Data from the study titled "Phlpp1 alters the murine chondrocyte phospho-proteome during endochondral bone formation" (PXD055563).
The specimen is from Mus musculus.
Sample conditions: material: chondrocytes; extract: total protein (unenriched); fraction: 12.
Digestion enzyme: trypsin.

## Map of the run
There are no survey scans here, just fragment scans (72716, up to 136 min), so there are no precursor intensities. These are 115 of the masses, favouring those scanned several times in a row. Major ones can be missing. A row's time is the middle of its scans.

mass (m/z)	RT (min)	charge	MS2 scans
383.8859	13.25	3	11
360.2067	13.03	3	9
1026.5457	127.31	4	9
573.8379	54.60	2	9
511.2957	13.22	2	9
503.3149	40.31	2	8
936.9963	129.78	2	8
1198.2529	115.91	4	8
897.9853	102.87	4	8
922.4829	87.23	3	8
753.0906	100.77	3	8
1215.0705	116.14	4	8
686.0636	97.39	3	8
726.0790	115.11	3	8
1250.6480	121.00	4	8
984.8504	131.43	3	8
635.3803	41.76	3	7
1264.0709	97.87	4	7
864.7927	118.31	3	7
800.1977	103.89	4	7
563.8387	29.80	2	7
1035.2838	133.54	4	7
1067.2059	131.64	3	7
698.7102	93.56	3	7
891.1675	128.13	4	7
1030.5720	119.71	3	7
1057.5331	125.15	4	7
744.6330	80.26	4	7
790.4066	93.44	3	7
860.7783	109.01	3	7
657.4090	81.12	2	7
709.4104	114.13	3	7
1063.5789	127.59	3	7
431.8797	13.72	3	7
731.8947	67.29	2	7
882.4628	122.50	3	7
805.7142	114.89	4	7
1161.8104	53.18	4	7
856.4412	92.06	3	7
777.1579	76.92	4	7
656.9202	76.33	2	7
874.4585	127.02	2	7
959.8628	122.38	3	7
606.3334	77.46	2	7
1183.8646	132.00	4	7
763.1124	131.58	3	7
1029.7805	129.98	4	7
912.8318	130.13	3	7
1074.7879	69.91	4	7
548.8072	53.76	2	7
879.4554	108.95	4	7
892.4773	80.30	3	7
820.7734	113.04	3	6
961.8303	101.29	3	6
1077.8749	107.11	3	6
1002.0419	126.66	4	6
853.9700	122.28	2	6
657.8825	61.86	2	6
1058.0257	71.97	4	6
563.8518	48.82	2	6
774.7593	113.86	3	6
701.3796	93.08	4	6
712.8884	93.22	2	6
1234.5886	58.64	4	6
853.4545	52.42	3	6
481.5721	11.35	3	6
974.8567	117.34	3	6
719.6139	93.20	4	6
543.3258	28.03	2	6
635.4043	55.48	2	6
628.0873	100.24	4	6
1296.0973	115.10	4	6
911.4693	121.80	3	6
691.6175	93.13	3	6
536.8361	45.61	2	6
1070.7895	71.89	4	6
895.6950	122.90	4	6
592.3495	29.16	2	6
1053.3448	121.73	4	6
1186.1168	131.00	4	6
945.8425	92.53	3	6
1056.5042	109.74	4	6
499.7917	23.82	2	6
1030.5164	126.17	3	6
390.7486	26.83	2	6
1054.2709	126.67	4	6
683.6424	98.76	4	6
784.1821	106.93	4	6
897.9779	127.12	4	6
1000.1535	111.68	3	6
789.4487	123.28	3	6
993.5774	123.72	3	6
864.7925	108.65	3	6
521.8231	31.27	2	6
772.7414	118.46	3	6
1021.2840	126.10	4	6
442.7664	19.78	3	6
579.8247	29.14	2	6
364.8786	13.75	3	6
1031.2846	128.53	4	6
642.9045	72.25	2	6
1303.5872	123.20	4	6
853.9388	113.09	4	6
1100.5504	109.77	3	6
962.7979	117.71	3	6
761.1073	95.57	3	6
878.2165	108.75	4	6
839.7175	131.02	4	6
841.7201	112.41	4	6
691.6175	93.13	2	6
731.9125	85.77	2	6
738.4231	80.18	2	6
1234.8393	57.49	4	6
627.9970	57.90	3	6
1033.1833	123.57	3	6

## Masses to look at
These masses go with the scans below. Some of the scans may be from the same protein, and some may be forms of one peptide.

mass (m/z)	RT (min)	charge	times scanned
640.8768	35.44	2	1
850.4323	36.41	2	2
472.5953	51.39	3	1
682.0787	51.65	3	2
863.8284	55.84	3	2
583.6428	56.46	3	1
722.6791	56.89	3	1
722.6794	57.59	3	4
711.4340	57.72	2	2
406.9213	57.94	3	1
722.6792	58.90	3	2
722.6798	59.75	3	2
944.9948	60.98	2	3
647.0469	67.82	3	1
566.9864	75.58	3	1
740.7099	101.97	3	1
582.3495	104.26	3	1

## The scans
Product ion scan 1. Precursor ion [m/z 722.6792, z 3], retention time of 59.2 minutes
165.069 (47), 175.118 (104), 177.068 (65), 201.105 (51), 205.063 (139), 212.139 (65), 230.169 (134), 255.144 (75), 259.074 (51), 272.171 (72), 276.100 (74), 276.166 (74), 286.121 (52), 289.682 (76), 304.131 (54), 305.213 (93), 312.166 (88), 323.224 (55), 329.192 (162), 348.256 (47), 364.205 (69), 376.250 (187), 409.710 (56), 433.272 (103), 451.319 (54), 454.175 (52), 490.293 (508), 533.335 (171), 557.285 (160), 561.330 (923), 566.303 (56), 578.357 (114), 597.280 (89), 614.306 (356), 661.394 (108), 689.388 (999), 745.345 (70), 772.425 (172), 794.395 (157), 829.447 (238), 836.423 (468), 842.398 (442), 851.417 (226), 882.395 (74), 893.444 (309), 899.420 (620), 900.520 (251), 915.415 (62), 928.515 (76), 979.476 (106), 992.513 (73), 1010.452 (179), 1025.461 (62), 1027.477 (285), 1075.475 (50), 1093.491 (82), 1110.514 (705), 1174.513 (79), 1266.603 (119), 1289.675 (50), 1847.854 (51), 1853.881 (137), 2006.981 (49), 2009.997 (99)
Leading candidate: [TMTpro]-AGGAQM[Oxidation]GVM[Oxidation]QGPMGPMGPR
Certainty: 99%
Could also be: none close
Protein: Collagen alpha-1(II) chain (Col2a1, P28481)
Identified fragments: 175.12 is y1, 177.07 is M[Oxidation]G-CO internal, 205.06 is M[Oxidation]G internal, 255.14 is y2-NH3, 272.17 is y2, 276.10 is QM[Oxidation] internal, 286.12 is GPM internal, 304.13 is M[Oxidation]GV internal, 305.21 is whole tag, 312.17 is y3-NH3, 329.19 is y3, 348.26 is a1, 376.25 is b1, 433.27 is b2, 490.29 is b3, 533.34 is a4, 557.29 is y5, 561.33 is b4, 597.28 is y6-NH3, 614.31 is y6, 661.39 is a5, 689.39 is b5, 745.35 is y7, 772.43 is b6-CH4SO, 829.45 is b7-CH4SO, 836.42 is b6, 842.40 is y8, 882.40 is y9-NH3, 893.44 is b7, 899.42 is y9, 928.52 is b8-CH4SO, 992.51 is b8, 1010.45 is y10-NH3, 1027.48 is y10, 1110.51 is y11-CH4SO, 1174.51 is y11, 1266.60 is y13-CH4SO

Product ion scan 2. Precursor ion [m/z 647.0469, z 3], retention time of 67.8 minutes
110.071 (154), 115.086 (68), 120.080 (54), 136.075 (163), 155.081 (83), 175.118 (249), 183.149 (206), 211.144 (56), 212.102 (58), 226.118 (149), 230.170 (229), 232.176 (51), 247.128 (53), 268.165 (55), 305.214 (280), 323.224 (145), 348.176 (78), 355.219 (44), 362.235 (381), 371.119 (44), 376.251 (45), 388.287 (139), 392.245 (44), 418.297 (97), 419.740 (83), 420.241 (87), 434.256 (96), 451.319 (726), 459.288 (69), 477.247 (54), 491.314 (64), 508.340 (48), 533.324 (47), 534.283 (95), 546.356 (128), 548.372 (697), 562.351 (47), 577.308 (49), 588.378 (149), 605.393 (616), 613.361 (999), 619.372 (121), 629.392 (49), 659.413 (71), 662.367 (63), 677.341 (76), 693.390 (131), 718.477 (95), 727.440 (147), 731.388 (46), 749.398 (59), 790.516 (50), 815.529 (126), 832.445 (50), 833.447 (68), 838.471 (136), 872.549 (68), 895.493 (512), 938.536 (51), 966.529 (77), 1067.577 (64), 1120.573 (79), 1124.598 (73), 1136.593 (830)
Leading candidate: [TMTpro]-GPPGPQGATGPLGPK[TMTpro]
Certainty: 99%
Could also be: none close
Protein: Collagen alpha-1(II) chain (Col2a1, P28481)
Identified fragments: 155.08 is PG internal, 183.15 is PL-CO internal, 211.14 is PL internal, 226.12 is PQ internal, 268.17 is GPL internal, 305.21 is whole tag, 362.24 is b1, 451.32 is y1, 459.29 is b2, 477.25 is PPGPQ internal, 548.37 is y2, 605.39 is y3, 613.36 is b4, 718.48 is y4, 815.53 is y5, 838.47 is b6, 872.55 is y6, 895.49 is b7, 938.54 is a8, 966.53 is b8, 1067.58 is b9, 1124.60 is b10

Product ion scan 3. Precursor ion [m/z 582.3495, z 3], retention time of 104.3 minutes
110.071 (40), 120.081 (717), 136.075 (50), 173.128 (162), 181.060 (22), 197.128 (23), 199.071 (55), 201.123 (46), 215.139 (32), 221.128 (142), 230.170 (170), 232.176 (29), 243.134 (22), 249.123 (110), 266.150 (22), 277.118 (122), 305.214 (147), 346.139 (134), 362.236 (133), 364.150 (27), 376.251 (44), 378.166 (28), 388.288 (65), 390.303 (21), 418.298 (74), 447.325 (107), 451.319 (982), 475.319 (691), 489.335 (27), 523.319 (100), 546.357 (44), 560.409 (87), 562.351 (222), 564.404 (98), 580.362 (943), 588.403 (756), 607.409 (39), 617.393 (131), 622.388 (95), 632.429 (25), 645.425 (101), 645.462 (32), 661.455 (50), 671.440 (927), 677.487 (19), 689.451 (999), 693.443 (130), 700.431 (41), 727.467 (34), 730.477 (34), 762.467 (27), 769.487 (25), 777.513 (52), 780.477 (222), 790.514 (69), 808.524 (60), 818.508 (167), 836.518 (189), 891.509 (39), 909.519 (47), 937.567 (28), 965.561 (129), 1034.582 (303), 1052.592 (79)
Leading candidate: [TMTpro]-GLITFESLEK[TMTpro]
Certainty: 99%
Could also be: none close
Protein: Plasminogen receptor (KT) (Plgrkt, Q9D3P8)
Identified fragments: 120.08 is imm(F), 173.13 is SL-CO internal, 197.13 is IT-H2O internal, 201.12 is SL internal, 215.14 is IT internal, 221.13 is TF-CO internal, 243.13 is LE internal, 249.12 is TF internal, 277.12 is FE internal, 305.21 is whole tag, 346.14 is FES-H2O internal, 362.24 is b1, 364.15 is FES internal, 378.17 is TFE internal, 447.33 is a2, 451.32 is y1, 475.32 is b2, 560.41 is a3, 562.35 is y2-H2O, 580.36 is y2, 588.40 is b3, 661.46 is a4, 671.44 is b4-H2O, 689.45 is b4, 693.44 is y3, 762.47 is y4-H2O, 780.48 is y4, 808.52 is a5, 818.51 is b5-H2O, 836.52 is b5, 891.51 is y5-H2O, 909.52 is y5, 937.57 is a6, 965.56 is b6, 1034.58 is b7-H2O, 1052.59 is b7

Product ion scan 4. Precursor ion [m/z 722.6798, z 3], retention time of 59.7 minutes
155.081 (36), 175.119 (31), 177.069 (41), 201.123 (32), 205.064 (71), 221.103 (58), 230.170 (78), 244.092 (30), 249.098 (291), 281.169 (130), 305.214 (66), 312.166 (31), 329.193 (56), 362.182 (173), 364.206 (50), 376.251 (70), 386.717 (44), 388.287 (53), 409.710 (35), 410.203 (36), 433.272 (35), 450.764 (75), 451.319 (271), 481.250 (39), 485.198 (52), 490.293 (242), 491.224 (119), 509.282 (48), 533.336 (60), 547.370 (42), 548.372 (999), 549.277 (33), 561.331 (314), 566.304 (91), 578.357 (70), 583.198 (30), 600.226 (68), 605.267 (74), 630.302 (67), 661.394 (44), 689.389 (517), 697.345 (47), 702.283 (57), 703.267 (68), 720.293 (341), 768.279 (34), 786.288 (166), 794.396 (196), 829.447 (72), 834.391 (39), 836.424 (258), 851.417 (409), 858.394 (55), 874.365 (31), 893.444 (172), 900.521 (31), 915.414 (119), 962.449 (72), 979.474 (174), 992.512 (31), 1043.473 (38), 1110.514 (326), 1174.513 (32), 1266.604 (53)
Same precursor as scan 1. A modification may sit on another residue here, which would move the fragments between the two sites. The peaks in common include that scan's b4, b5, b6, b7, b8, y1, y3 and y11.
Leading candidate: [TMTpro]-AGGAQM[Oxidation]GVMQGPMGPM[Oxidation]GPR
Certainty: 95%
Could also be: none close
Protein: Collagen alpha-1(II) chain (Col2a1, P28481)
Identified fragments: 175.12 is y1, 305.21 is whole tag, 312.17 is y3-NH3, 329.19 is y3, 376.25 is b1, 433.27 is b2, 490.29 is b3, 509.28 is y5-CH4SO, 533.34 is a4, 561.33 is b4, 566.30 is y6-CH4SO, 630.30 is y6, 661.39 is a5, 689.39 is b5, 697.35 is y7-CH4SO, 794.40 is y8-CH4SO, 829.45 is b7-CH4SO, 836.42 is b6, 851.42 is y9-CH4SO, 858.39 is y8, 893.44 is b7, 915.41 is y9, 979.47 is y10-CH4SO, 992.51 is b8, 1043.47 is y10, 1110.51 is y11-CH4SO, 1174.51 is y11, 1266.60 is y13-CH4SO

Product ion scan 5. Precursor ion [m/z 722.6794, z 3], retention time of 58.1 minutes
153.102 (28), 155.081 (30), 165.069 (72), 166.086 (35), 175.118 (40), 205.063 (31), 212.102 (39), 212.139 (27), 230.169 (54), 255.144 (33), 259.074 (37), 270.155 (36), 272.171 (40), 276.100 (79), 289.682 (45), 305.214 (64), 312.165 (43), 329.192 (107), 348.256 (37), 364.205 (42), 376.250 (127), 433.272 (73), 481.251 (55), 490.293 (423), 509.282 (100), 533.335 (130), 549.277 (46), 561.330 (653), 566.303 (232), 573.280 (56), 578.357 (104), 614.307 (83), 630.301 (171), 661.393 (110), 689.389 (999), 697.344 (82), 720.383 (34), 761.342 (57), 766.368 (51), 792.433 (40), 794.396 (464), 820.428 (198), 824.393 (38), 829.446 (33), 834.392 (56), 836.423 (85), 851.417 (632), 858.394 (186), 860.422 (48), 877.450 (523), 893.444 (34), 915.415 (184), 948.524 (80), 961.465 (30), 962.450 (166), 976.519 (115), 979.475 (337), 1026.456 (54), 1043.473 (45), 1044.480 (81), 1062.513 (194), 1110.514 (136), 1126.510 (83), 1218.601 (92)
Same precursor as scan 1. A modification may sit on another residue here, which would move the fragments between the two sites. Recurring here: that scan's b1, b2, b3, b4, b5, y1, y2 and y3.
Leading candidate: [TMTpro]-AGGAQMGVM[Oxidation]QGPMGPM[Oxidation]GPR
Certainty: 98%
Could also be: none close
Protein: Collagen alpha-1(II) chain (Col2a1, P28481)
Identified fragments: 155.08 is GP internal, 175.12 is y1, 205.06 is M[Oxidation]G internal, 255.14 is y2-NH3, 272.17 is y2, 276.10 is M[Oxidation]Q internal, 305.21 is whole tag, 312.17 is y3-NH3, 329.19 is y3, 348.26 is a1, 376.25 is b1, 433.27 is b2, 490.29 is b3, 509.28 is y5-CH4SO, 533.34 is a4, 561.33 is b4, 566.30 is y6-CH4SO, 573.28 is y5, 630.30 is y6, 661.39 is a5, 689.39 is b5, 697.34 is y7-CH4SO, 761.34 is y7, 792.43 is a6, 794.40 is y8-CH4SO, 820.43 is b6, 851.42 is y9-CH4SO, 858.39 is y8, 860.42 is b7-NH3, 877.45 is b7, 915.42 is y9, 948.52 is a8, 976.52 is b8, 979.48 is y10-CH4SO, 1026.46 is y10-NH3, 1043.47 is y10, 1126.51 is y11-CH4SO

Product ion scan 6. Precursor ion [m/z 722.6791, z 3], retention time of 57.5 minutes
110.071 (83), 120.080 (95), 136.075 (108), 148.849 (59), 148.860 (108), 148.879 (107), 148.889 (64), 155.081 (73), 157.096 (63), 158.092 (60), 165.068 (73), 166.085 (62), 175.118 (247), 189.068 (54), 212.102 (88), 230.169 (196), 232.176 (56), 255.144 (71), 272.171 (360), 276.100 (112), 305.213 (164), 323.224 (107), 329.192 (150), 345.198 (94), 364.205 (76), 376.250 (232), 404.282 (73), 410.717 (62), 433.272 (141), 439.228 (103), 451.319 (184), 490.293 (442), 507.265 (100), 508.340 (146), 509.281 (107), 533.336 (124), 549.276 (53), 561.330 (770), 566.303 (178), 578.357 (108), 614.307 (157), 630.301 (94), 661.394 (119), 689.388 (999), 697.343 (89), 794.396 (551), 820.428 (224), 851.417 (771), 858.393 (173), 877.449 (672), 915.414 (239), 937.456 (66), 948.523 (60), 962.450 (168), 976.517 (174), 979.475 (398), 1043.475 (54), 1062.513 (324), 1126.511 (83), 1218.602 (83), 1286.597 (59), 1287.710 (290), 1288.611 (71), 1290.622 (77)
Same precursor as scan 1, but 2 min earlier. A modification may sit on another residue here, which would move the fragments between the two sites. Shared peaks include that scan's b2, b3, b4, b5, y1, y2, y3 and y6.
Leading candidate: [TMTpro]-AGGAQMGVM[Oxidation]QGPM[Oxidation]GPMGPR
Certainty: 75%
Could also be: [TMTpro]-AGGAQMGVM[Oxidation]QGPMGPM[Oxidation]GPR (25%)
The site of the modification is ambiguous.
Protein: Collagen alpha-1(II) chain (Col2a1, P28481)
Identified fragments under the best match: 155.08 is GP internal, 157.10 is GV internal, 158.09 is y1-NH3, 175.12 is y1, 189.07 is MG internal, 255.14 is y2-NH3, 272.17 is y2, 276.10 is M[Oxidation]Q internal, 305.21 is whole tag, 329.19 is y3, 376.25 is b1, 433.27 is b2, 490.29 is b3, 533.34 is a4, 561.33 is b4, 614.31 is y6, 661.39 is a5, 689.39 is b5, 697.34 is y7-CH4SO, 794.40 is y8-CH4SO, 820.43 is b6, 851.42 is y9-CH4SO, 858.39 is y8, 877.45 is b7, 915.41 is y9, 948.52 is a8, 976.52 is b8, 979.48 is y10-CH4SO, 1043.48 is y10, 1126.51 is y11-CH4SO, 1290.62 is b11-H2O

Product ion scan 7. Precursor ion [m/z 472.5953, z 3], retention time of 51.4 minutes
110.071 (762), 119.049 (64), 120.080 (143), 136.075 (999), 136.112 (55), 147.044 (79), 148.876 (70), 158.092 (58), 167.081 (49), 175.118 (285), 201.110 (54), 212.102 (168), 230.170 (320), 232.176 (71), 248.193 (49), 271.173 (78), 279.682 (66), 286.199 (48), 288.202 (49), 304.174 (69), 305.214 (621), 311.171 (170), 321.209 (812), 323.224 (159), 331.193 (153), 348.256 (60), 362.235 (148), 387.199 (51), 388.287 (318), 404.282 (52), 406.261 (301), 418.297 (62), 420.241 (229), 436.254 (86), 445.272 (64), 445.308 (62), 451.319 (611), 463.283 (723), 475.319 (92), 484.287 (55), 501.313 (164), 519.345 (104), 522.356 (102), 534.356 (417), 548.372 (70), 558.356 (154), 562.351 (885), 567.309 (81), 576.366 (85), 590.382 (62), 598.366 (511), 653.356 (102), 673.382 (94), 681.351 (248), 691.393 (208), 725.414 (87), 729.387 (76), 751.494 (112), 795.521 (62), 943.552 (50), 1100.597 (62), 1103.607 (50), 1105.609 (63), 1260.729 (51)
Leading candidate: [TMTpro]-DFNHPNVIR
Certainty: 99%
Could also be: none close
Protein: Tyrosine-protein kinase Mer (Mertk, Q60805)
Identified fragments: 110.07 is imm(H), 120.08 is imm(F), 158.09 is y1-NH3, 175.12 is y1, 271.17 is y2-NH3, 288.20 is y2, 305.21 is whole tag, 311.17 is PNV internal, 420.24 is b1, 484.29 is y4-NH3, 501.31 is y4, 567.31 is b2, 598.37 is y5, 653.36 is a3, 681.35 is b3

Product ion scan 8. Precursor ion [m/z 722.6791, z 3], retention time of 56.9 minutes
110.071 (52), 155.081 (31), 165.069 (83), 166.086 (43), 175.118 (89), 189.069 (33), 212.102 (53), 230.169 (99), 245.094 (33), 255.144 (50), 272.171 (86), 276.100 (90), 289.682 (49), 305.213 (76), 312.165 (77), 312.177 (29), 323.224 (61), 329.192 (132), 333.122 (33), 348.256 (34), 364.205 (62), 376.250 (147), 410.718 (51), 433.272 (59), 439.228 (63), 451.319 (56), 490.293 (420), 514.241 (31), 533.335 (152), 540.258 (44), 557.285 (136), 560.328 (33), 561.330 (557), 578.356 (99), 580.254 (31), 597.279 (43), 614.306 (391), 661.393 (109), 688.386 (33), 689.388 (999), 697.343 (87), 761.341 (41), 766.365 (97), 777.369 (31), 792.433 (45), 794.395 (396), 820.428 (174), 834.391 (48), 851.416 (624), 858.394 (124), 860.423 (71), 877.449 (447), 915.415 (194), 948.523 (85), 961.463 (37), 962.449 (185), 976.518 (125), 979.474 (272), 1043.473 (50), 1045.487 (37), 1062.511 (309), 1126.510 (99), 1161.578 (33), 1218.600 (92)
Same precursor as scan 1, but 2 min earlier. A modification may sit on another residue here, which would move the fragments between the two sites. The peaks in common include scan 1's b3, b4, b5, y1, y2, y3, y5 and y6.
Leading candidate: [TMTpro]-AGGAQMGVM[Oxidation]QGPM[Oxidation]GPMGPR
Certainty: 99%
Could also be: none close
Protein: Collagen alpha-1(II) chain (Col2a1, P28481)
Identified fragments: 155.08 is GP internal, 175.12 is y1, 189.07 is MG internal, 245.09 is PM[Oxidation] internal, 255.14 is y2-NH3, 272.17 is y2, 276.10 is M[Oxidation]Q internal, 305.21 is whole tag, 312.17 is y3-NH3, 329.19 is y3, 333.12 is M[Oxidation]QG internal, 348.26 is a1, 376.25 is b1, 433.27 is b2, 490.29 is b3, 533.34 is a4, 540.26 is y5-NH3, 557.29 is y5, 561.33 is b4, 597.28 is y6-NH3, 614.31 is y6, 661.39 is a5, 689.39 is b5, 697.34 is y7-CH4SO, 761.34 is y7, 792.43 is a6, 794.40 is y8-CH4SO, 820.43 is b6, 851.42 is y9-CH4SO, 858.39 is y8, 860.42 is b7-NH3, 877.45 is b7, 915.42 is y9, 948.52 is a8, 976.52 is b8, 979.47 is y10-CH4SO, 1043.47 is y10, 1126.51 is y11-CH4SO

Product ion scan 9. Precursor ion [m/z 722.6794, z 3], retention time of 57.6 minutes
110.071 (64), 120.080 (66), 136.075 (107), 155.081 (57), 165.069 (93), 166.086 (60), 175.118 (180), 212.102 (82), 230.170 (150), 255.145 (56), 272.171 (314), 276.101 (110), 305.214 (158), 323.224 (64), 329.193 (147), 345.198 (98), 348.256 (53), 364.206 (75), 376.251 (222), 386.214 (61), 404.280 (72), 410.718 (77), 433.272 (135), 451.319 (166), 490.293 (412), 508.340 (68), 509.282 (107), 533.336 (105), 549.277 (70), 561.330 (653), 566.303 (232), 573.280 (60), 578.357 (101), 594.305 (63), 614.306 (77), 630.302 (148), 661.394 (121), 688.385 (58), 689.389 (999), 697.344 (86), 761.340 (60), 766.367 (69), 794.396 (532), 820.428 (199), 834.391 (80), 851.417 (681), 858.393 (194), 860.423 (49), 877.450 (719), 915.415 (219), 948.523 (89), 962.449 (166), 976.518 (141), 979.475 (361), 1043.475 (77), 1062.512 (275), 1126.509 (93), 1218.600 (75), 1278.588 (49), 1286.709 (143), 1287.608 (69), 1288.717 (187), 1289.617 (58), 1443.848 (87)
Same precursor as scan 5. Shared peaks include that scan's y2, y3, y5, y6, y7, y8, y9 and y10.
Leading candidate: [TMTpro]-AGGAQMGVM[Oxidation]QGPMGPM[Oxidation]GPR
Certainty: 95%
Could also be: none close
Protein: Collagen alpha-1(II) chain (Col2a1, P28481)
Identified fragments: 155.08 is GP internal, 175.12 is y1, 255.15 is y2-NH3, 272.17 is y2, 276.10 is M[Oxidation]Q internal, 305.21 is whole tag, 329.19 is y3, 348.26 is a1, 376.25 is b1, 433.27 is b2, 490.29 is b3, 509.28 is y5-CH4SO, 533.34 is a4, 561.33 is b4, 566.30 is y6-CH4SO, 573.28 is y5, 630.30 is y6, 661.39 is a5, 689.39 is b5, 697.34 is y7-CH4SO, 761.34 is y7, 794.40 is y8-CH4SO, 820.43 is b6, 851.42 is y9-CH4SO, 858.39 is y8, 860.42 is b7-NH3, 877.45 is b7, 915.42 is y9, 948.52 is a8, 976.52 is b8, 979.48 is y10-CH4SO, 1043.48 is y10, 1126.51 is y11-CH4SO

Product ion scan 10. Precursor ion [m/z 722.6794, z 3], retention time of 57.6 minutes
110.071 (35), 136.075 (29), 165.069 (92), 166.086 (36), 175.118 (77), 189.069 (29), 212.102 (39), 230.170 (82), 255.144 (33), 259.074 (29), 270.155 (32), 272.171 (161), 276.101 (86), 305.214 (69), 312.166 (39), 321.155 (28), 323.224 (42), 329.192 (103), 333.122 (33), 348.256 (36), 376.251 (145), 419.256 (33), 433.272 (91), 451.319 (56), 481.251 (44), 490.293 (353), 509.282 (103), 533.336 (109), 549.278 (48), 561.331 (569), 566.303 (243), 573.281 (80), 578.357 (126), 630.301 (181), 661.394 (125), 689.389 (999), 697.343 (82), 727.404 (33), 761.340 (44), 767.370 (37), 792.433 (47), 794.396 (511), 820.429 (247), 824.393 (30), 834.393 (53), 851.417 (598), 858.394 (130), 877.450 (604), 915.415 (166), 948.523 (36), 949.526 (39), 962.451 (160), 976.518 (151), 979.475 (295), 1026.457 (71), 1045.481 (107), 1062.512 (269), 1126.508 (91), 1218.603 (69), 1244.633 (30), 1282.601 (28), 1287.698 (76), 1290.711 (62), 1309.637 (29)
The same precursor as scan 5 and at about the same time. Recurring here: scan 5's y1, y2, y3, y5, y6, y7, y8 and y9.
Leading candidate: [TMTpro]-AGGAQMGVM[Oxidation]QGPMGPM[Oxidation]GPR
Certainty: 99%
Could also be: none close
Protein: Collagen alpha-1(II) chain (Col2a1, P28481)
Identified fragments: 175.12 is y1, 189.07 is MG internal, 255.14 is y2-NH3, 272.17 is y2, 276.10 is M[Oxidation]Q internal, 305.21 is whole tag, 312.17 is y3-NH3, 329.19 is y3, 333.12 is M[Oxidation]QG internal, 348.26 is a1, 376.25 is b1, 433.27 is b2, 490.29 is b3, 509.28 is y5-CH4SO, 533.34 is a4, 561.33 is b4, 566.30 is y6-CH4SO, 573.28 is y5, 630.30 is y6, 661.39 is a5, 689.39 is b5, 697.34 is y7-CH4SO, 761.34 is y7, 792.43 is a6, 794.40 is y8-CH4SO, 820.43 is b6, 851.42 is y9-CH4SO, 858.39 is y8, 877.45 is b7, 915.42 is y9, 948.52 is a8, 949.53 is a8 iso1, 976.52 is b8, 979.48 is y10-CH4SO, 1026.46 is y10-NH3, 1126.51 is y11-CH4SO, 1244.63 is b11-CH4SO, 1282.60 is y13-CH4SO

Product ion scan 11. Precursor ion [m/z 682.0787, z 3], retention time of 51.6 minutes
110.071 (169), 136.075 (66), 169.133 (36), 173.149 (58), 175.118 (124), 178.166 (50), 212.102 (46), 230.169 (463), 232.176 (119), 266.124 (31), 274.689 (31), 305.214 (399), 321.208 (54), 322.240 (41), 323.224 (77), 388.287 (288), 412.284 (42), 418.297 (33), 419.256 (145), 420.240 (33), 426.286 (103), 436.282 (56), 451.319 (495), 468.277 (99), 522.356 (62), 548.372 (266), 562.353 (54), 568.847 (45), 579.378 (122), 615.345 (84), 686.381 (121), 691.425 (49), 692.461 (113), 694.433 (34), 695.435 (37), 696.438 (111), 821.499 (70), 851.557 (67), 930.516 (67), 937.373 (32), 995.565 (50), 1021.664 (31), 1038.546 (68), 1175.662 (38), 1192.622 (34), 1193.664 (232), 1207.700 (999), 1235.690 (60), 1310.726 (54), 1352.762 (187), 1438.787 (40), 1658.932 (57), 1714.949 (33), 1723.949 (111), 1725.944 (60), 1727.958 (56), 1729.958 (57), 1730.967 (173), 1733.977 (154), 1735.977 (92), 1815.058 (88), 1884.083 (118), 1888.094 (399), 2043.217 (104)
Leading candidate: [TMTpro]-NK[TMTpro]PTSSELQK[TMTpro]
Certainty: 99%
Could also be: none close
Protein: Peptidyl-glycine alpha-amidating monooxygenase (Pam, P97467)
Identified fragments: 305.21 is whole tag, 419.26 is b1, 426.29 is b2++, 451.32 is y1, 562.35 is y2-NH3, 568.85 is b5++, 579.38 is y2, 692.46 is y3, 821.50 is y4, 851.56 is b2, 995.57 is y6, 1175.66 is y8-H2O, 1193.66 is y8, 1352.76 is b7

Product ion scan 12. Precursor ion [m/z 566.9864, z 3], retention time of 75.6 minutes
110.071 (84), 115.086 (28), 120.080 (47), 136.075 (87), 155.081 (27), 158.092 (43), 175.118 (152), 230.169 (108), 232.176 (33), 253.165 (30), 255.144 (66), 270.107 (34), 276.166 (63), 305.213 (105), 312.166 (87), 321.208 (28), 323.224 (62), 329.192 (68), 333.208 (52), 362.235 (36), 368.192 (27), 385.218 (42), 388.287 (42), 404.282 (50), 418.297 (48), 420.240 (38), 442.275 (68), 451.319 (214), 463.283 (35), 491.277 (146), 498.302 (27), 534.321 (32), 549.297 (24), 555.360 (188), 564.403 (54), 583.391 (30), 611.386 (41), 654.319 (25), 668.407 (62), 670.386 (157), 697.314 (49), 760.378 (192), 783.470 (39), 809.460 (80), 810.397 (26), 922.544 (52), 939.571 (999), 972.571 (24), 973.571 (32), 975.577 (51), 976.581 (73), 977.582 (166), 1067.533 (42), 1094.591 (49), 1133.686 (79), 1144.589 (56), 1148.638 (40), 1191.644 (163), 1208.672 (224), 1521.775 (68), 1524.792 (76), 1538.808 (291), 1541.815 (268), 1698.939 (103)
Leading candidate: [TMTpro]-GEPGDIRDIIGPR
Certainty: 99%
Could also be: none close
Protein: Collagen alpha-1(II) chain (Col2a1, P28481)
Identified fragments: 155.08 is PG internal, 158.09 is y1-NH3, 175.12 is y1, 255.14 is y2-NH3, 270.11 is PGD internal, 305.21 is whole tag, 312.17 is y3-NH3, 329.19 is y3, 362.24 is b1, 385.22 is DIR internal, 442.28 is y4, 463.28 is a2, 491.28 is b2, 498.30 is IRDI internal, 555.36 is y5, 654.32 is PGDIRD internal, 670.39 is y6, 760.38 is b5, 809.46 is y7-NH3, 922.54 is y8-NH3, 939.57 is y8, 1094.59 is y10-NH3, 1144.59 is b8, 1191.64 is y11-NH3, 1208.67 is y11, 1698.94 is p

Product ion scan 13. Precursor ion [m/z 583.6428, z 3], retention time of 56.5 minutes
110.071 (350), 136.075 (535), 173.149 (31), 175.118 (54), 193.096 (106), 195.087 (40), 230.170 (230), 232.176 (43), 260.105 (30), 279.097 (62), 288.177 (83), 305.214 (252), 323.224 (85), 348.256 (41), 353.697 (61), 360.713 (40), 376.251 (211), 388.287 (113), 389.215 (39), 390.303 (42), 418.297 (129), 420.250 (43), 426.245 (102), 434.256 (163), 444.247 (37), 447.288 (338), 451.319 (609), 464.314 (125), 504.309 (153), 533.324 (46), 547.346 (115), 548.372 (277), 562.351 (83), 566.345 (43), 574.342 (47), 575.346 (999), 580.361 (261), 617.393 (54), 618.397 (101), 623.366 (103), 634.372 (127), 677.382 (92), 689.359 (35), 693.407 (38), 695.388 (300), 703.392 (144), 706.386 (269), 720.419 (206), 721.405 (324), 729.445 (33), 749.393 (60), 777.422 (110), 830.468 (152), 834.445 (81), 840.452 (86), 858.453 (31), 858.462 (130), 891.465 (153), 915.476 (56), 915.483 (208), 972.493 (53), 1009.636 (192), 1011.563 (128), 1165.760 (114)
Leading candidate: [TMTpro]-AAQMAGGYDEK[TMTpro]
Certainty: 99%
Could also be: none close
Protein: Collagen alpha-1(II) chain (Col2a1, P28481)
Identified fragments: 136.08 is imm(Y), 260.11 is QM internal, 279.10 is YD internal, 305.21 is whole tag, 348.26 is a1, 376.25 is b1, 447.29 is b2, 451.32 is y1, 547.35 is a3, 562.35 is y2-H2O, 575.35 is b3, 580.36 is y2, 677.38 is y3-H2O, 689.36 is b4-NH3, 695.39 is y3, 706.39 is b4, 777.42 is b5, 834.45 is b6, 858.45 is y4, 891.47 is b7, 915.48 is y5, 972.49 is y6

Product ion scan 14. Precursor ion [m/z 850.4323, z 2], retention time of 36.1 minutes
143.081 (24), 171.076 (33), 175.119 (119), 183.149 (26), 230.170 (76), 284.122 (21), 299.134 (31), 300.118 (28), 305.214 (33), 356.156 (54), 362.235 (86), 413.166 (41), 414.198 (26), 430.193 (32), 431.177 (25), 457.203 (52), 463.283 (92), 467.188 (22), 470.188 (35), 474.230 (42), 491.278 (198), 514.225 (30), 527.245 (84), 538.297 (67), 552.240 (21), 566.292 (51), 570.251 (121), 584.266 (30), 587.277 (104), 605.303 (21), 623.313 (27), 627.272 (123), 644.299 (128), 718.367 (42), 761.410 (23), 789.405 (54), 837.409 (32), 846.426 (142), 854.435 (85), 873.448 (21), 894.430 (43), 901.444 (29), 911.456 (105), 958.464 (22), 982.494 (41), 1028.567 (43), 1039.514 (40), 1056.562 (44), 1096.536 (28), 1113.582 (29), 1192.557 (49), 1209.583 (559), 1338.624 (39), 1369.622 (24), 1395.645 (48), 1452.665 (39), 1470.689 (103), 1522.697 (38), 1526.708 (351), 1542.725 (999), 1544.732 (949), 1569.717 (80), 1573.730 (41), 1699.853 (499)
Leading candidate: [TMTpro]-GEP[Oxidation]GGAGPIGP[Oxidation]P[Oxidation]GER
Certainty: 75%
Could also be: none close
Protein: Collagen alpha-1(II) chain (Col2a1, P28481), if the peptide is right
Identified fragments: 175.12 is y1, 284.12 is GP[Oxidation]P[Oxidation] internal, 299.13 is P[Oxidation]GGA internal, 300.12 is EP[Oxidation]G internal, 305.21 is whole tag, 356.16 is P[Oxidation]GGAG internal, 362.24 is b1, 413.17 is P[Oxidation]P[Oxidation]GE internal, 457.20 is y4-NH3, 463.28 is a2, 474.23 is y4, 491.28 is b2, 570.25 is y5-NH3, 587.28 is y5, 627.27 is y6-NH3, 644.30 is y6, 718.37 is b5, 761.41 is a6, 789.41 is b6, 837.41 is y8-NH3, 846.43 is b7, 854.44 is y8, 894.43 is y9-NH3, 911.46 is y9, 982.49 is y10, 1028.57 is a9, 1039.51 is y11, 1056.56 is b9, 1096.54 is y12, 1113.58 is b10, 1192.56 is y13-NH3, 1209.58 is y13, 1338.62 is y14, 1699.85 is p

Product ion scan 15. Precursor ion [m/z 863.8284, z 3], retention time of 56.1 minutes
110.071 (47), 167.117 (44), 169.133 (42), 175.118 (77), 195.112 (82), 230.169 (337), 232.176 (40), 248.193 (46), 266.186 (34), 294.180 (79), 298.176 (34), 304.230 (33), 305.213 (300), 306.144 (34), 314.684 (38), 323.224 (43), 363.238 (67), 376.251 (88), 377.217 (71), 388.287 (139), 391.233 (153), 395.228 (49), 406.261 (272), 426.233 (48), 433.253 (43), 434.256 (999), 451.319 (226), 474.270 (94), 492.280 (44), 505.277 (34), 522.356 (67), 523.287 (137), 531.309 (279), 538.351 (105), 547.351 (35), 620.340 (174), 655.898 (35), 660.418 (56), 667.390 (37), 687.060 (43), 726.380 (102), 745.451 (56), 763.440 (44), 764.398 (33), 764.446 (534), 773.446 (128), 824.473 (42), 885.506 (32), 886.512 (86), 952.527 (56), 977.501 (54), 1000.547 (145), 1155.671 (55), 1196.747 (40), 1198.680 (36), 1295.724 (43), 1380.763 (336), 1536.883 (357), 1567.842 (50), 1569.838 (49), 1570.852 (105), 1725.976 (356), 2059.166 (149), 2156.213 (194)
Leading candidate: [TMTpro]-EPPPVTQPENK[TMTpro]PESK[TMTpro]
Certainty: 99%
Could also be: none close
Protein: BAG family molecular chaperone regulator 3 (Bag3, Q9JLV1)
Identified fragments: 167.12 is PP-CO internal, 195.11 is PP internal, 294.18 is PPV internal, 298.18 is PVT internal, 305.21 is whole tag, 391.23 is PPPV internal, 395.23 is PPVT internal, 406.26 is a1, 426.23 is PVTQ internal, 434.26 is b1, 451.32 is y1, 492.28 is PPPVT internal, 523.29 is PPVTQ internal, 531.31 is b2, 538.35 is y2, 547.35 is NK[TMTpro] internal, 620.34 is PPPVTQ internal, 655.90 is y6++, 667.39 is y3, 687.06 is y13+++, 764.45 is y4, 773.45 is PENK[TMTpro] internal, 1196.75 is y5, 1536.88 is y8, 2059.17 is y13, 2156.21 is y14

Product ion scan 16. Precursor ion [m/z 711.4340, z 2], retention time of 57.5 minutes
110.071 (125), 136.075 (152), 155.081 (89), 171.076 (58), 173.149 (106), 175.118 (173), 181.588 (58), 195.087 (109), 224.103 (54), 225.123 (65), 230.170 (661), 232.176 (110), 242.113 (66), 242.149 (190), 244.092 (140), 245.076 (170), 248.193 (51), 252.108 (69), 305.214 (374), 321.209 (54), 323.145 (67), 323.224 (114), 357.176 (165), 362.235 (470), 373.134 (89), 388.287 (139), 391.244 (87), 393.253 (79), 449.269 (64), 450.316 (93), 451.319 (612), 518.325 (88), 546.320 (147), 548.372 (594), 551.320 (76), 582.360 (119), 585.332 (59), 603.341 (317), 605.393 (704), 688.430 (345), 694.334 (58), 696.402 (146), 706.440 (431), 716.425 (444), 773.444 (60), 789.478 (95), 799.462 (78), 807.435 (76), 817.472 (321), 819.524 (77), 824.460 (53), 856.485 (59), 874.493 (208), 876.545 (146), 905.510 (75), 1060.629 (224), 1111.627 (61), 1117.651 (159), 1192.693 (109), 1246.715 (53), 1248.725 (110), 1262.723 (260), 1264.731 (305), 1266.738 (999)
Leading candidate: [TMTpro]-GPSGLTGPK[TMTpro]
Certainty: 99%
Could also be: none close
Protein: Collagen alpha-1(II) chain (Col2a1, P28481)
Identified fragments: 155.08 is GP internal, 224.10 is PSG-H2O internal, 242.11 is PSG internal, 305.21 is whole tag, 362.24 is b1, 451.32 is y1, 518.33 is a3, 546.32 is b3, 548.37 is y2, 585.33 is b4-H2O, 603.34 is b4, 605.39 is y3, 688.43 is y4-H2O, 706.44 is y4, 716.43 is b5, 789.48 is a6, 799.46 is b6-H2O, 817.47 is b6, 819.52 is y5, 856.49 is b7-H2O, 874.49 is b7, 876.55 is y6, 1060.63 is y8

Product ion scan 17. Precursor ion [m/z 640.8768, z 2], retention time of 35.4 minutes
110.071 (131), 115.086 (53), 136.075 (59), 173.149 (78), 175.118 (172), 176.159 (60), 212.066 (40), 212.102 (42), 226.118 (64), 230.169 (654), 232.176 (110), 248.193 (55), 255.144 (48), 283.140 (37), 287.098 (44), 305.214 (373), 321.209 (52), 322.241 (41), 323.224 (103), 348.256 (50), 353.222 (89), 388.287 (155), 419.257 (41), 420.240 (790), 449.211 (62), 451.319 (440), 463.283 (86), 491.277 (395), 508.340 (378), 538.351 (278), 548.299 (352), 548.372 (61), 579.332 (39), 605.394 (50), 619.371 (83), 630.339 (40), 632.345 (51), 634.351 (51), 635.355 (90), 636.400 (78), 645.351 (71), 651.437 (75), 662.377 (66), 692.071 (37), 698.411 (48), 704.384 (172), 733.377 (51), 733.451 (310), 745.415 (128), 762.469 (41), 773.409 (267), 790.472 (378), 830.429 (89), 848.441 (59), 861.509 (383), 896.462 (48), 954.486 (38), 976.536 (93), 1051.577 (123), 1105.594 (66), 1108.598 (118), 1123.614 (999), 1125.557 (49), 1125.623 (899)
Leading candidate: [TMTpro]-DAGPQGK[TMTpro]
Certainty: 99%
Could also be: none close
Protein: Collagen alpha-1(II) chain (Col2a1, P28481)
Identified fragments: 226.12 is AGP internal, 283.14 is GPQ internal, 305.21 is whole tag, 420.24 is b1, 451.32 is y1, 463.28 is a2, 491.28 is b2, 508.34 is y2, 548.30 is b3, 619.37 is y3-NH3, 636.40 is y3, 645.35 is b4, 733.45 is y4, 745.42 is a5, 773.41 is b5, 790.47 is y5, 830.43 is b6, 861.51 is y6

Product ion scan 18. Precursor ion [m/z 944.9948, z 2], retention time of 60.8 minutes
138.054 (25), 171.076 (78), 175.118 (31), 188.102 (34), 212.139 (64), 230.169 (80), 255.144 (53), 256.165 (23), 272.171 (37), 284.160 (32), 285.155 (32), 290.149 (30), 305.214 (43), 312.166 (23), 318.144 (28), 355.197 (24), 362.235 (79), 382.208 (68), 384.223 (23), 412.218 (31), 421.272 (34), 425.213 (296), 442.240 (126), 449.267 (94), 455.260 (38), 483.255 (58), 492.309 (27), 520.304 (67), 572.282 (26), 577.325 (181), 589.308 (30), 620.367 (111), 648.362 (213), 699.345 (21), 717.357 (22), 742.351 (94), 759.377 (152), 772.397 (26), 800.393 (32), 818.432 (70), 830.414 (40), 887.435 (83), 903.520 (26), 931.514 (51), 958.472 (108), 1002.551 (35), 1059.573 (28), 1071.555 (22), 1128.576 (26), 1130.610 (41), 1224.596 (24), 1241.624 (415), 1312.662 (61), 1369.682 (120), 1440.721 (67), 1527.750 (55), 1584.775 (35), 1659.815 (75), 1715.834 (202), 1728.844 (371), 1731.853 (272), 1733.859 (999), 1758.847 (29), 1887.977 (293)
Leading candidate: [TMTpro]-GSAGAP[Oxidation]GIAGAP[Oxidation]GFP[Oxidation]GPR
Certainty: 75%
Could also be: none close
Protein: Collagen alpha-1(II) chain (Col2a1, P28481), if the peptide is right
Identified fragments: 171.08 is P[Oxidation]G internal, 175.12 is y1, 255.14 is y2-NH3, 272.17 is y2, 284.16 is P[Oxidation]GI internal, 305.21 is whole tag, 312.17 is y3-NH3, 318.14 is P[Oxidation]GF internal, 355.20 is AP[Oxidation]GI internal, 362.24 is b1, 412.22 is P[Oxidation]GIAG internal, 421.27 is a2, 425.21 is y4-NH3, 442.24 is y4, 449.27 is b2, 483.26 is P[Oxidation]GIAGA internal, 492.31 is a3, 520.30 is b3, 572.28 is y5-NH3, 577.33 is b4, 589.31 is y5, 620.37 is a5, 648.36 is b5, 742.35 is y7-NH3, 759.38 is y7, 818.43 is b7, 830.41 is y8, 887.44 is y9, 903.52 is a8, 931.51 is b8, 958.47 is y10, 1002.55 is b9, 1059.57 is b10, 1071.56 is y11, 1128.58 is y12, 1130.61 is b11, 1224.60 is y13-NH3, 1241.62 is y13, 1312.66 is y14, 1369.68 is y15, 1440.72 is y16, 1527.75 is y17

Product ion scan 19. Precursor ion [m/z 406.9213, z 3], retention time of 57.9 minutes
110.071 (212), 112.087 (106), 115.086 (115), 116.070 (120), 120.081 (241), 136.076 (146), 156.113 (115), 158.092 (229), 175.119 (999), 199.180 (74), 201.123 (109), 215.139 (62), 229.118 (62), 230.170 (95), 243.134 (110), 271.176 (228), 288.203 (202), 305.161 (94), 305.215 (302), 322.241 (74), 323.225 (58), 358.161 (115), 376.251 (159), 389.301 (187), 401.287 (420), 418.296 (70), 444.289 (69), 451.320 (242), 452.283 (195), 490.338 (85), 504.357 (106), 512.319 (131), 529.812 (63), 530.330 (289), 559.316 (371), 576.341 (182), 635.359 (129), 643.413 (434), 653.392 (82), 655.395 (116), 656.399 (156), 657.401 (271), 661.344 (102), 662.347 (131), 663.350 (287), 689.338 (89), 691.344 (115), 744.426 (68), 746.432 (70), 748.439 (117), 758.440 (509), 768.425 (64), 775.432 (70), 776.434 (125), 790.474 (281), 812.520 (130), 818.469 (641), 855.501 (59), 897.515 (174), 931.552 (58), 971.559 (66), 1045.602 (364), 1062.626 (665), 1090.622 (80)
Leading candidate: [TMTpro]-RDLEIIR
Certainty: 99%
Could also be: none close
Protein: Ras and EF-hand domain-containing protein homolog (Rasef, Q5RI75) (or a close relative)
Identified fragments: 112.09 is imm(R-NH3), 158.09 is y1-NH3, 175.12 is y1, 271.18 is y2-NH3, 288.20 is y2, 305.22 is whole tag, 358.16 is DLE internal, 401.29 is y3, 512.32 is y4-H2O, 530.33 is y4, 559.32 is b2-NH3, 576.34 is b2, 643.41 is y5, 758.44 is y6, 790.47 is a4, 818.47 is b4, 931.55 is b5

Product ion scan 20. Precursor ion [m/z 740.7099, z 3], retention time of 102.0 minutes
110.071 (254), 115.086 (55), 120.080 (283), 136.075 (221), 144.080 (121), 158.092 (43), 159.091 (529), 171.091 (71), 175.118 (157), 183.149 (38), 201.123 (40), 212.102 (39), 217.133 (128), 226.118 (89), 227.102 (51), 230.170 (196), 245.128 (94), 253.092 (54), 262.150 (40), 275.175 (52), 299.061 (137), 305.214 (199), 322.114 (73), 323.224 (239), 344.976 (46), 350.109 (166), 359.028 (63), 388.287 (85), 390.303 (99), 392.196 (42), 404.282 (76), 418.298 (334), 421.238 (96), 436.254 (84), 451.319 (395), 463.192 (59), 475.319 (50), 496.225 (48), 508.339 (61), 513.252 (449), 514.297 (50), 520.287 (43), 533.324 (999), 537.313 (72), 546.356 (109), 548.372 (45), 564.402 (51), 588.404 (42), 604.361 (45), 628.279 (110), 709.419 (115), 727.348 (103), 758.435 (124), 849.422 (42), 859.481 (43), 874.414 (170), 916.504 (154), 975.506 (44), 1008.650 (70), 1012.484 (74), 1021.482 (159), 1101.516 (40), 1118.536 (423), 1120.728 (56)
Leading candidate: [TMTpro]-IDPQTGWPFFVDHNSR
Certainty: 99%
Could also be: none close
Protein: BAG family molecular chaperone regulator 3 (Bag3, Q9JLV1)
Identified fragments: 110.07 is imm(H), 120.08 is imm(F), 158.09 is y1-NH3, 159.09 is imm(W), 175.12 is y1, 217.13 is PF-CO internal, 226.12 is PQ internal, 245.13 is PF internal, 253.09 is DH internal, 262.15 is y2, 305.21 is whole tag, 390.30 is a1, 392.20 is PFF internal, 418.30 is b1, 496.23 is y4-NH3, 513.25 is y4, 533.32 is b2, 628.28 is y5, 727.35 is y6, 758.44 is b4, 859.48 is b5, 874.41 is y7, 916.50 is b6, 1021.48 is y8, 1101.52 is y9-NH3, 1118.54 is y9

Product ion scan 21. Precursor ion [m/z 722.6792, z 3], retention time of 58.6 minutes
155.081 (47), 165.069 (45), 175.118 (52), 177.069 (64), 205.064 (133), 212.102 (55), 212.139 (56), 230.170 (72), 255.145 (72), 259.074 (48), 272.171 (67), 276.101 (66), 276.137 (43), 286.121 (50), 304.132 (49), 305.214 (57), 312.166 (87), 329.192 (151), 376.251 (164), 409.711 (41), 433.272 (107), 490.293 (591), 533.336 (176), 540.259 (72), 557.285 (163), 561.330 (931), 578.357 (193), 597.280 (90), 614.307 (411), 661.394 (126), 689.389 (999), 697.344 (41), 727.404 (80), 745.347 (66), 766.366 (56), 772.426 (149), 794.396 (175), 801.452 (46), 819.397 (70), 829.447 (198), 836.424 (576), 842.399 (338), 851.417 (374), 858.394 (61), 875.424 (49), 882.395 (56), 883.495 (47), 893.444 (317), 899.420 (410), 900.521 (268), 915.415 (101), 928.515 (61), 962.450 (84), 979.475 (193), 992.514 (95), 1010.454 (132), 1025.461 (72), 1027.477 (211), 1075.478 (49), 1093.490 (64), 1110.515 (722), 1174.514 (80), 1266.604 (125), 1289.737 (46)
The same precursor as scan 1. The peaks in common include scan 1's y3, y5, y6, y7, y8, y9, y10 and y11.
Leading candidate: [TMTpro]-AGGAQM[Oxidation]GVM[Oxidation]QGPMGPMGPR
Certainty: 99%
Could also be: none close
Protein: Collagen alpha-1(II) chain (Col2a1, P28481)
Identified fragments: 155.08 is GP internal, 175.12 is y1, 177.07 is M[Oxidation]G-CO internal, 205.06 is M[Oxidation]G internal, 255.15 is y2-NH3, 272.17 is y2, 276.10 is QM[Oxidation] internal, 286.12 is GPM internal, 304.13 is M[Oxidation]GV internal, 305.21 is whole tag, 312.17 is y3-NH3, 329.19 is y3, 376.25 is b1, 433.27 is b2, 490.29 is b3, 533.34 is a4, 540.26 is y5-NH3, 557.29 is y5, 561.33 is b4, 597.28 is y6-NH3, 614.31 is y6, 661.39 is a5, 689.39 is b5, 745.35 is y7, 772.43 is b6-CH4SO, 819.40 is b6-NH3, 829.45 is b7-CH4SO, 836.42 is b6, 842.40 is y8, 882.40 is y9-NH3, 893.44 is b7, 899.42 is y9, 928.52 is b8-CH4SO, 992.51 is b8, 1010.45 is y10-NH3, 1027.48 is y10, 1110.52 is y11-CH4SO, 1174.51 is y11, 1266.60 is y13-CH4SO

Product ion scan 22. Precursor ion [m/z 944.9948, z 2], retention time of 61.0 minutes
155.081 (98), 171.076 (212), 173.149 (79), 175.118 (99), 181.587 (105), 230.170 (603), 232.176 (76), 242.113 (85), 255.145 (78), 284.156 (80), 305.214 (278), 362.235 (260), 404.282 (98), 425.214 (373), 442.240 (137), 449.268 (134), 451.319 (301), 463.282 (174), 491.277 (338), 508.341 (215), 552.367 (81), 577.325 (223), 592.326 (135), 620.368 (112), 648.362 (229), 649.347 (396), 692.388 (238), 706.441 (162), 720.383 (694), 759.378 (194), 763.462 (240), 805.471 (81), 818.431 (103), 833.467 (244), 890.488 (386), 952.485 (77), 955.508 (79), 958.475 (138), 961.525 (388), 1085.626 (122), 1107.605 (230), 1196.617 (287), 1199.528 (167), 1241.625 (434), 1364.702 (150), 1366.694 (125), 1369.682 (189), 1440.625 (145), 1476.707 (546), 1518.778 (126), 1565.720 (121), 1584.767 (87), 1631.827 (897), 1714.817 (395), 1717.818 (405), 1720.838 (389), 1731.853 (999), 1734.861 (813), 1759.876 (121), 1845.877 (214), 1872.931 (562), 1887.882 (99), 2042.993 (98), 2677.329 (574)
Leading candidate: [TMTpro]-GSAGAP[Oxidation]GIAGAP[Oxidation]GFP[Oxidation]GPR
Certainty: 70%
Could also be: none close
Protein: Collagen alpha-1(II) chain (Col2a1, P28481), if the peptide is right
Identified fragments: 175.12 is y1, 255.15 is y2-NH3, 305.21 is whole tag, 362.24 is b1, 425.21 is y4-NH3, 442.24 is y4, 449.27 is b2, 577.33 is b4, 620.37 is a5, 648.36 is b5, 759.38 is y7, 818.43 is b7, 958.48 is y10, 1241.63 is y13, 1369.68 is y15

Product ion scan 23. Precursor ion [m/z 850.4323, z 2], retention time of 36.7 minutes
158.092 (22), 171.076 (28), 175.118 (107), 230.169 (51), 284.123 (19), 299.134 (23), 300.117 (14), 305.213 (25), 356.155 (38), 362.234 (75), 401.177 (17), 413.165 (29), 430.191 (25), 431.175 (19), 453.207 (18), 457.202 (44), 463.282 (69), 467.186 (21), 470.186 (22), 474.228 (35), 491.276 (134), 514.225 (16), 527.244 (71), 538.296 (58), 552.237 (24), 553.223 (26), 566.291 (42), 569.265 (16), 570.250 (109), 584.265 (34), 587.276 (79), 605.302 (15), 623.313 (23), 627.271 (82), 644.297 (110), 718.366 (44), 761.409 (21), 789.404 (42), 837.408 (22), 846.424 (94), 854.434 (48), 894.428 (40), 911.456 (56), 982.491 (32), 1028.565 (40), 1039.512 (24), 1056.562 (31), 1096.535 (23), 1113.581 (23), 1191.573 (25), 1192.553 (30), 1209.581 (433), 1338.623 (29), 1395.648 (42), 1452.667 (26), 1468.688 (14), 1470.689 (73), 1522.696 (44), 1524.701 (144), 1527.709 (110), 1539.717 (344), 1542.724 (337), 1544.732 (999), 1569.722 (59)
Leading candidate: [TMTpro]-GEP[Oxidation]GGAGPIGP[Oxidation]P[Oxidation]GER
Certainty: 75%
Could also be: none close
Protein: Collagen alpha-1(II) chain (Col2a1, P28481), if the peptide is right
Identified fragments: 158.09 is y1-NH3, 175.12 is y1, 284.12 is GP[Oxidation]P[Oxidation] internal, 299.13 is P[Oxidation]GGA internal, 300.12 is EP[Oxidation]G internal, 305.21 is whole tag, 356.16 is P[Oxidation]GGAG internal, 362.23 is b1, 413.17 is P[Oxidation]P[Oxidation]GE internal, 453.21 is P[Oxidation]GGAGP internal, 457.20 is y4-NH3, 463.28 is a2, 474.23 is y4, 491.28 is b2, 569.27 is y5-H2O, 570.25 is y5-NH3, 587.28 is y5, 627.27 is y6-NH3, 644.30 is y6, 718.37 is b5, 761.41 is a6, 789.40 is b6, 837.41 is y8-NH3, 846.42 is b7, 854.43 is y8, 894.43 is y9-NH3, 911.46 is y9, 982.49 is y10, 1028.57 is a9, 1039.51 is y11, 1056.56 is b9, 1096.54 is y12, 1113.58 is b10, 1191.57 is y13-H2O, 1192.55 is y13-NH3, 1209.58 is y13, 1338.62 is y14

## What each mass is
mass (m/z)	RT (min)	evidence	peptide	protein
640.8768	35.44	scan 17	[TMTpro]-DAGPQGK[TMTpro]	Col2a1
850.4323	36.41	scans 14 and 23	[TMTpro]-GEP[Oxidation]GGAGPIGP[Oxidation]P[Oxidation]GER (uncertain)	Col2a1, if the peptide is right
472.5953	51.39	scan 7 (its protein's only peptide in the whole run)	[TMTpro]-DFNHPNVIR	Mertk (rests on one peptide)
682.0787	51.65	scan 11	[TMTpro]-NK[TMTpro]PTSSELQK[TMTpro]	Pam
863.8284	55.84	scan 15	[TMTpro]-EPPPVTQPENK[TMTpro]PESK[TMTpro]	Bag3
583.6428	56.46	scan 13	[TMTpro]-AAQMAGGYDEK[TMTpro]	Col2a1
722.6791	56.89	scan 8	[TMTpro]-AGGAQMGVM[Oxidation]QGPM[Oxidation]GPMGPR	Col2a1
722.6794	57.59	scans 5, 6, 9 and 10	[TMTpro]-AGGAQMGVM[Oxidation]QGPMGPM[Oxidation]GPR	Col2a1
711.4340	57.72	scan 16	[TMTpro]-GPSGLTGPK[TMTpro]	Col2a1
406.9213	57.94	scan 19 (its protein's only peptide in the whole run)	[TMTpro]-RDLEIIR	Rasef (or a close relative) (rests on one peptide)
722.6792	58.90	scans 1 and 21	[TMTpro]-AGGAQM[Oxidation]GVM[Oxidation]QGPMGPMGPR	Col2a1
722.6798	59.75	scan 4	[TMTpro]-AGGAQM[Oxidation]GVMQGPMGPM[Oxidation]GPR	Col2a1
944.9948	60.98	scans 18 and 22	[TMTpro]-GSAGAP[Oxidation]GIAGAP[Oxidation]GFP[Oxidation]GPR (uncertain)	Col2a1, if the peptide is right
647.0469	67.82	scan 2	[TMTpro]-GPPGPQGATGPLGPK[TMTpro]	Col2a1
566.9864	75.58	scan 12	[TMTpro]-GEPGDIRDIIGPR	Col2a1
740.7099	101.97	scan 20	[TMTpro]-IDPQTGWPFFVDHNSR	Bag3
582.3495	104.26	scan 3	[TMTpro]-GLITFESLEK[TMTpro]	Plgrkt

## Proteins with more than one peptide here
- Scans 1, 2, 4, 5, 6, 8, 9, 10, 12, 13, 16, 17 and 21: 6 peptides of Collagen alpha-1(II) chain (Col2a1, P28481). These scans cover residues 106-118, 180-209, 438-452, 534-542 and 568-574 of its 1487 residues. Scans 14, 18, 22 and 23 may belong here too.
- Scans 15 and 20: 2 peptides of BAG family molecular chaperone regulator 3 (Bag3, Q9JLV1). These scans cover residues 32-47 and 315-329 of its 577 residues.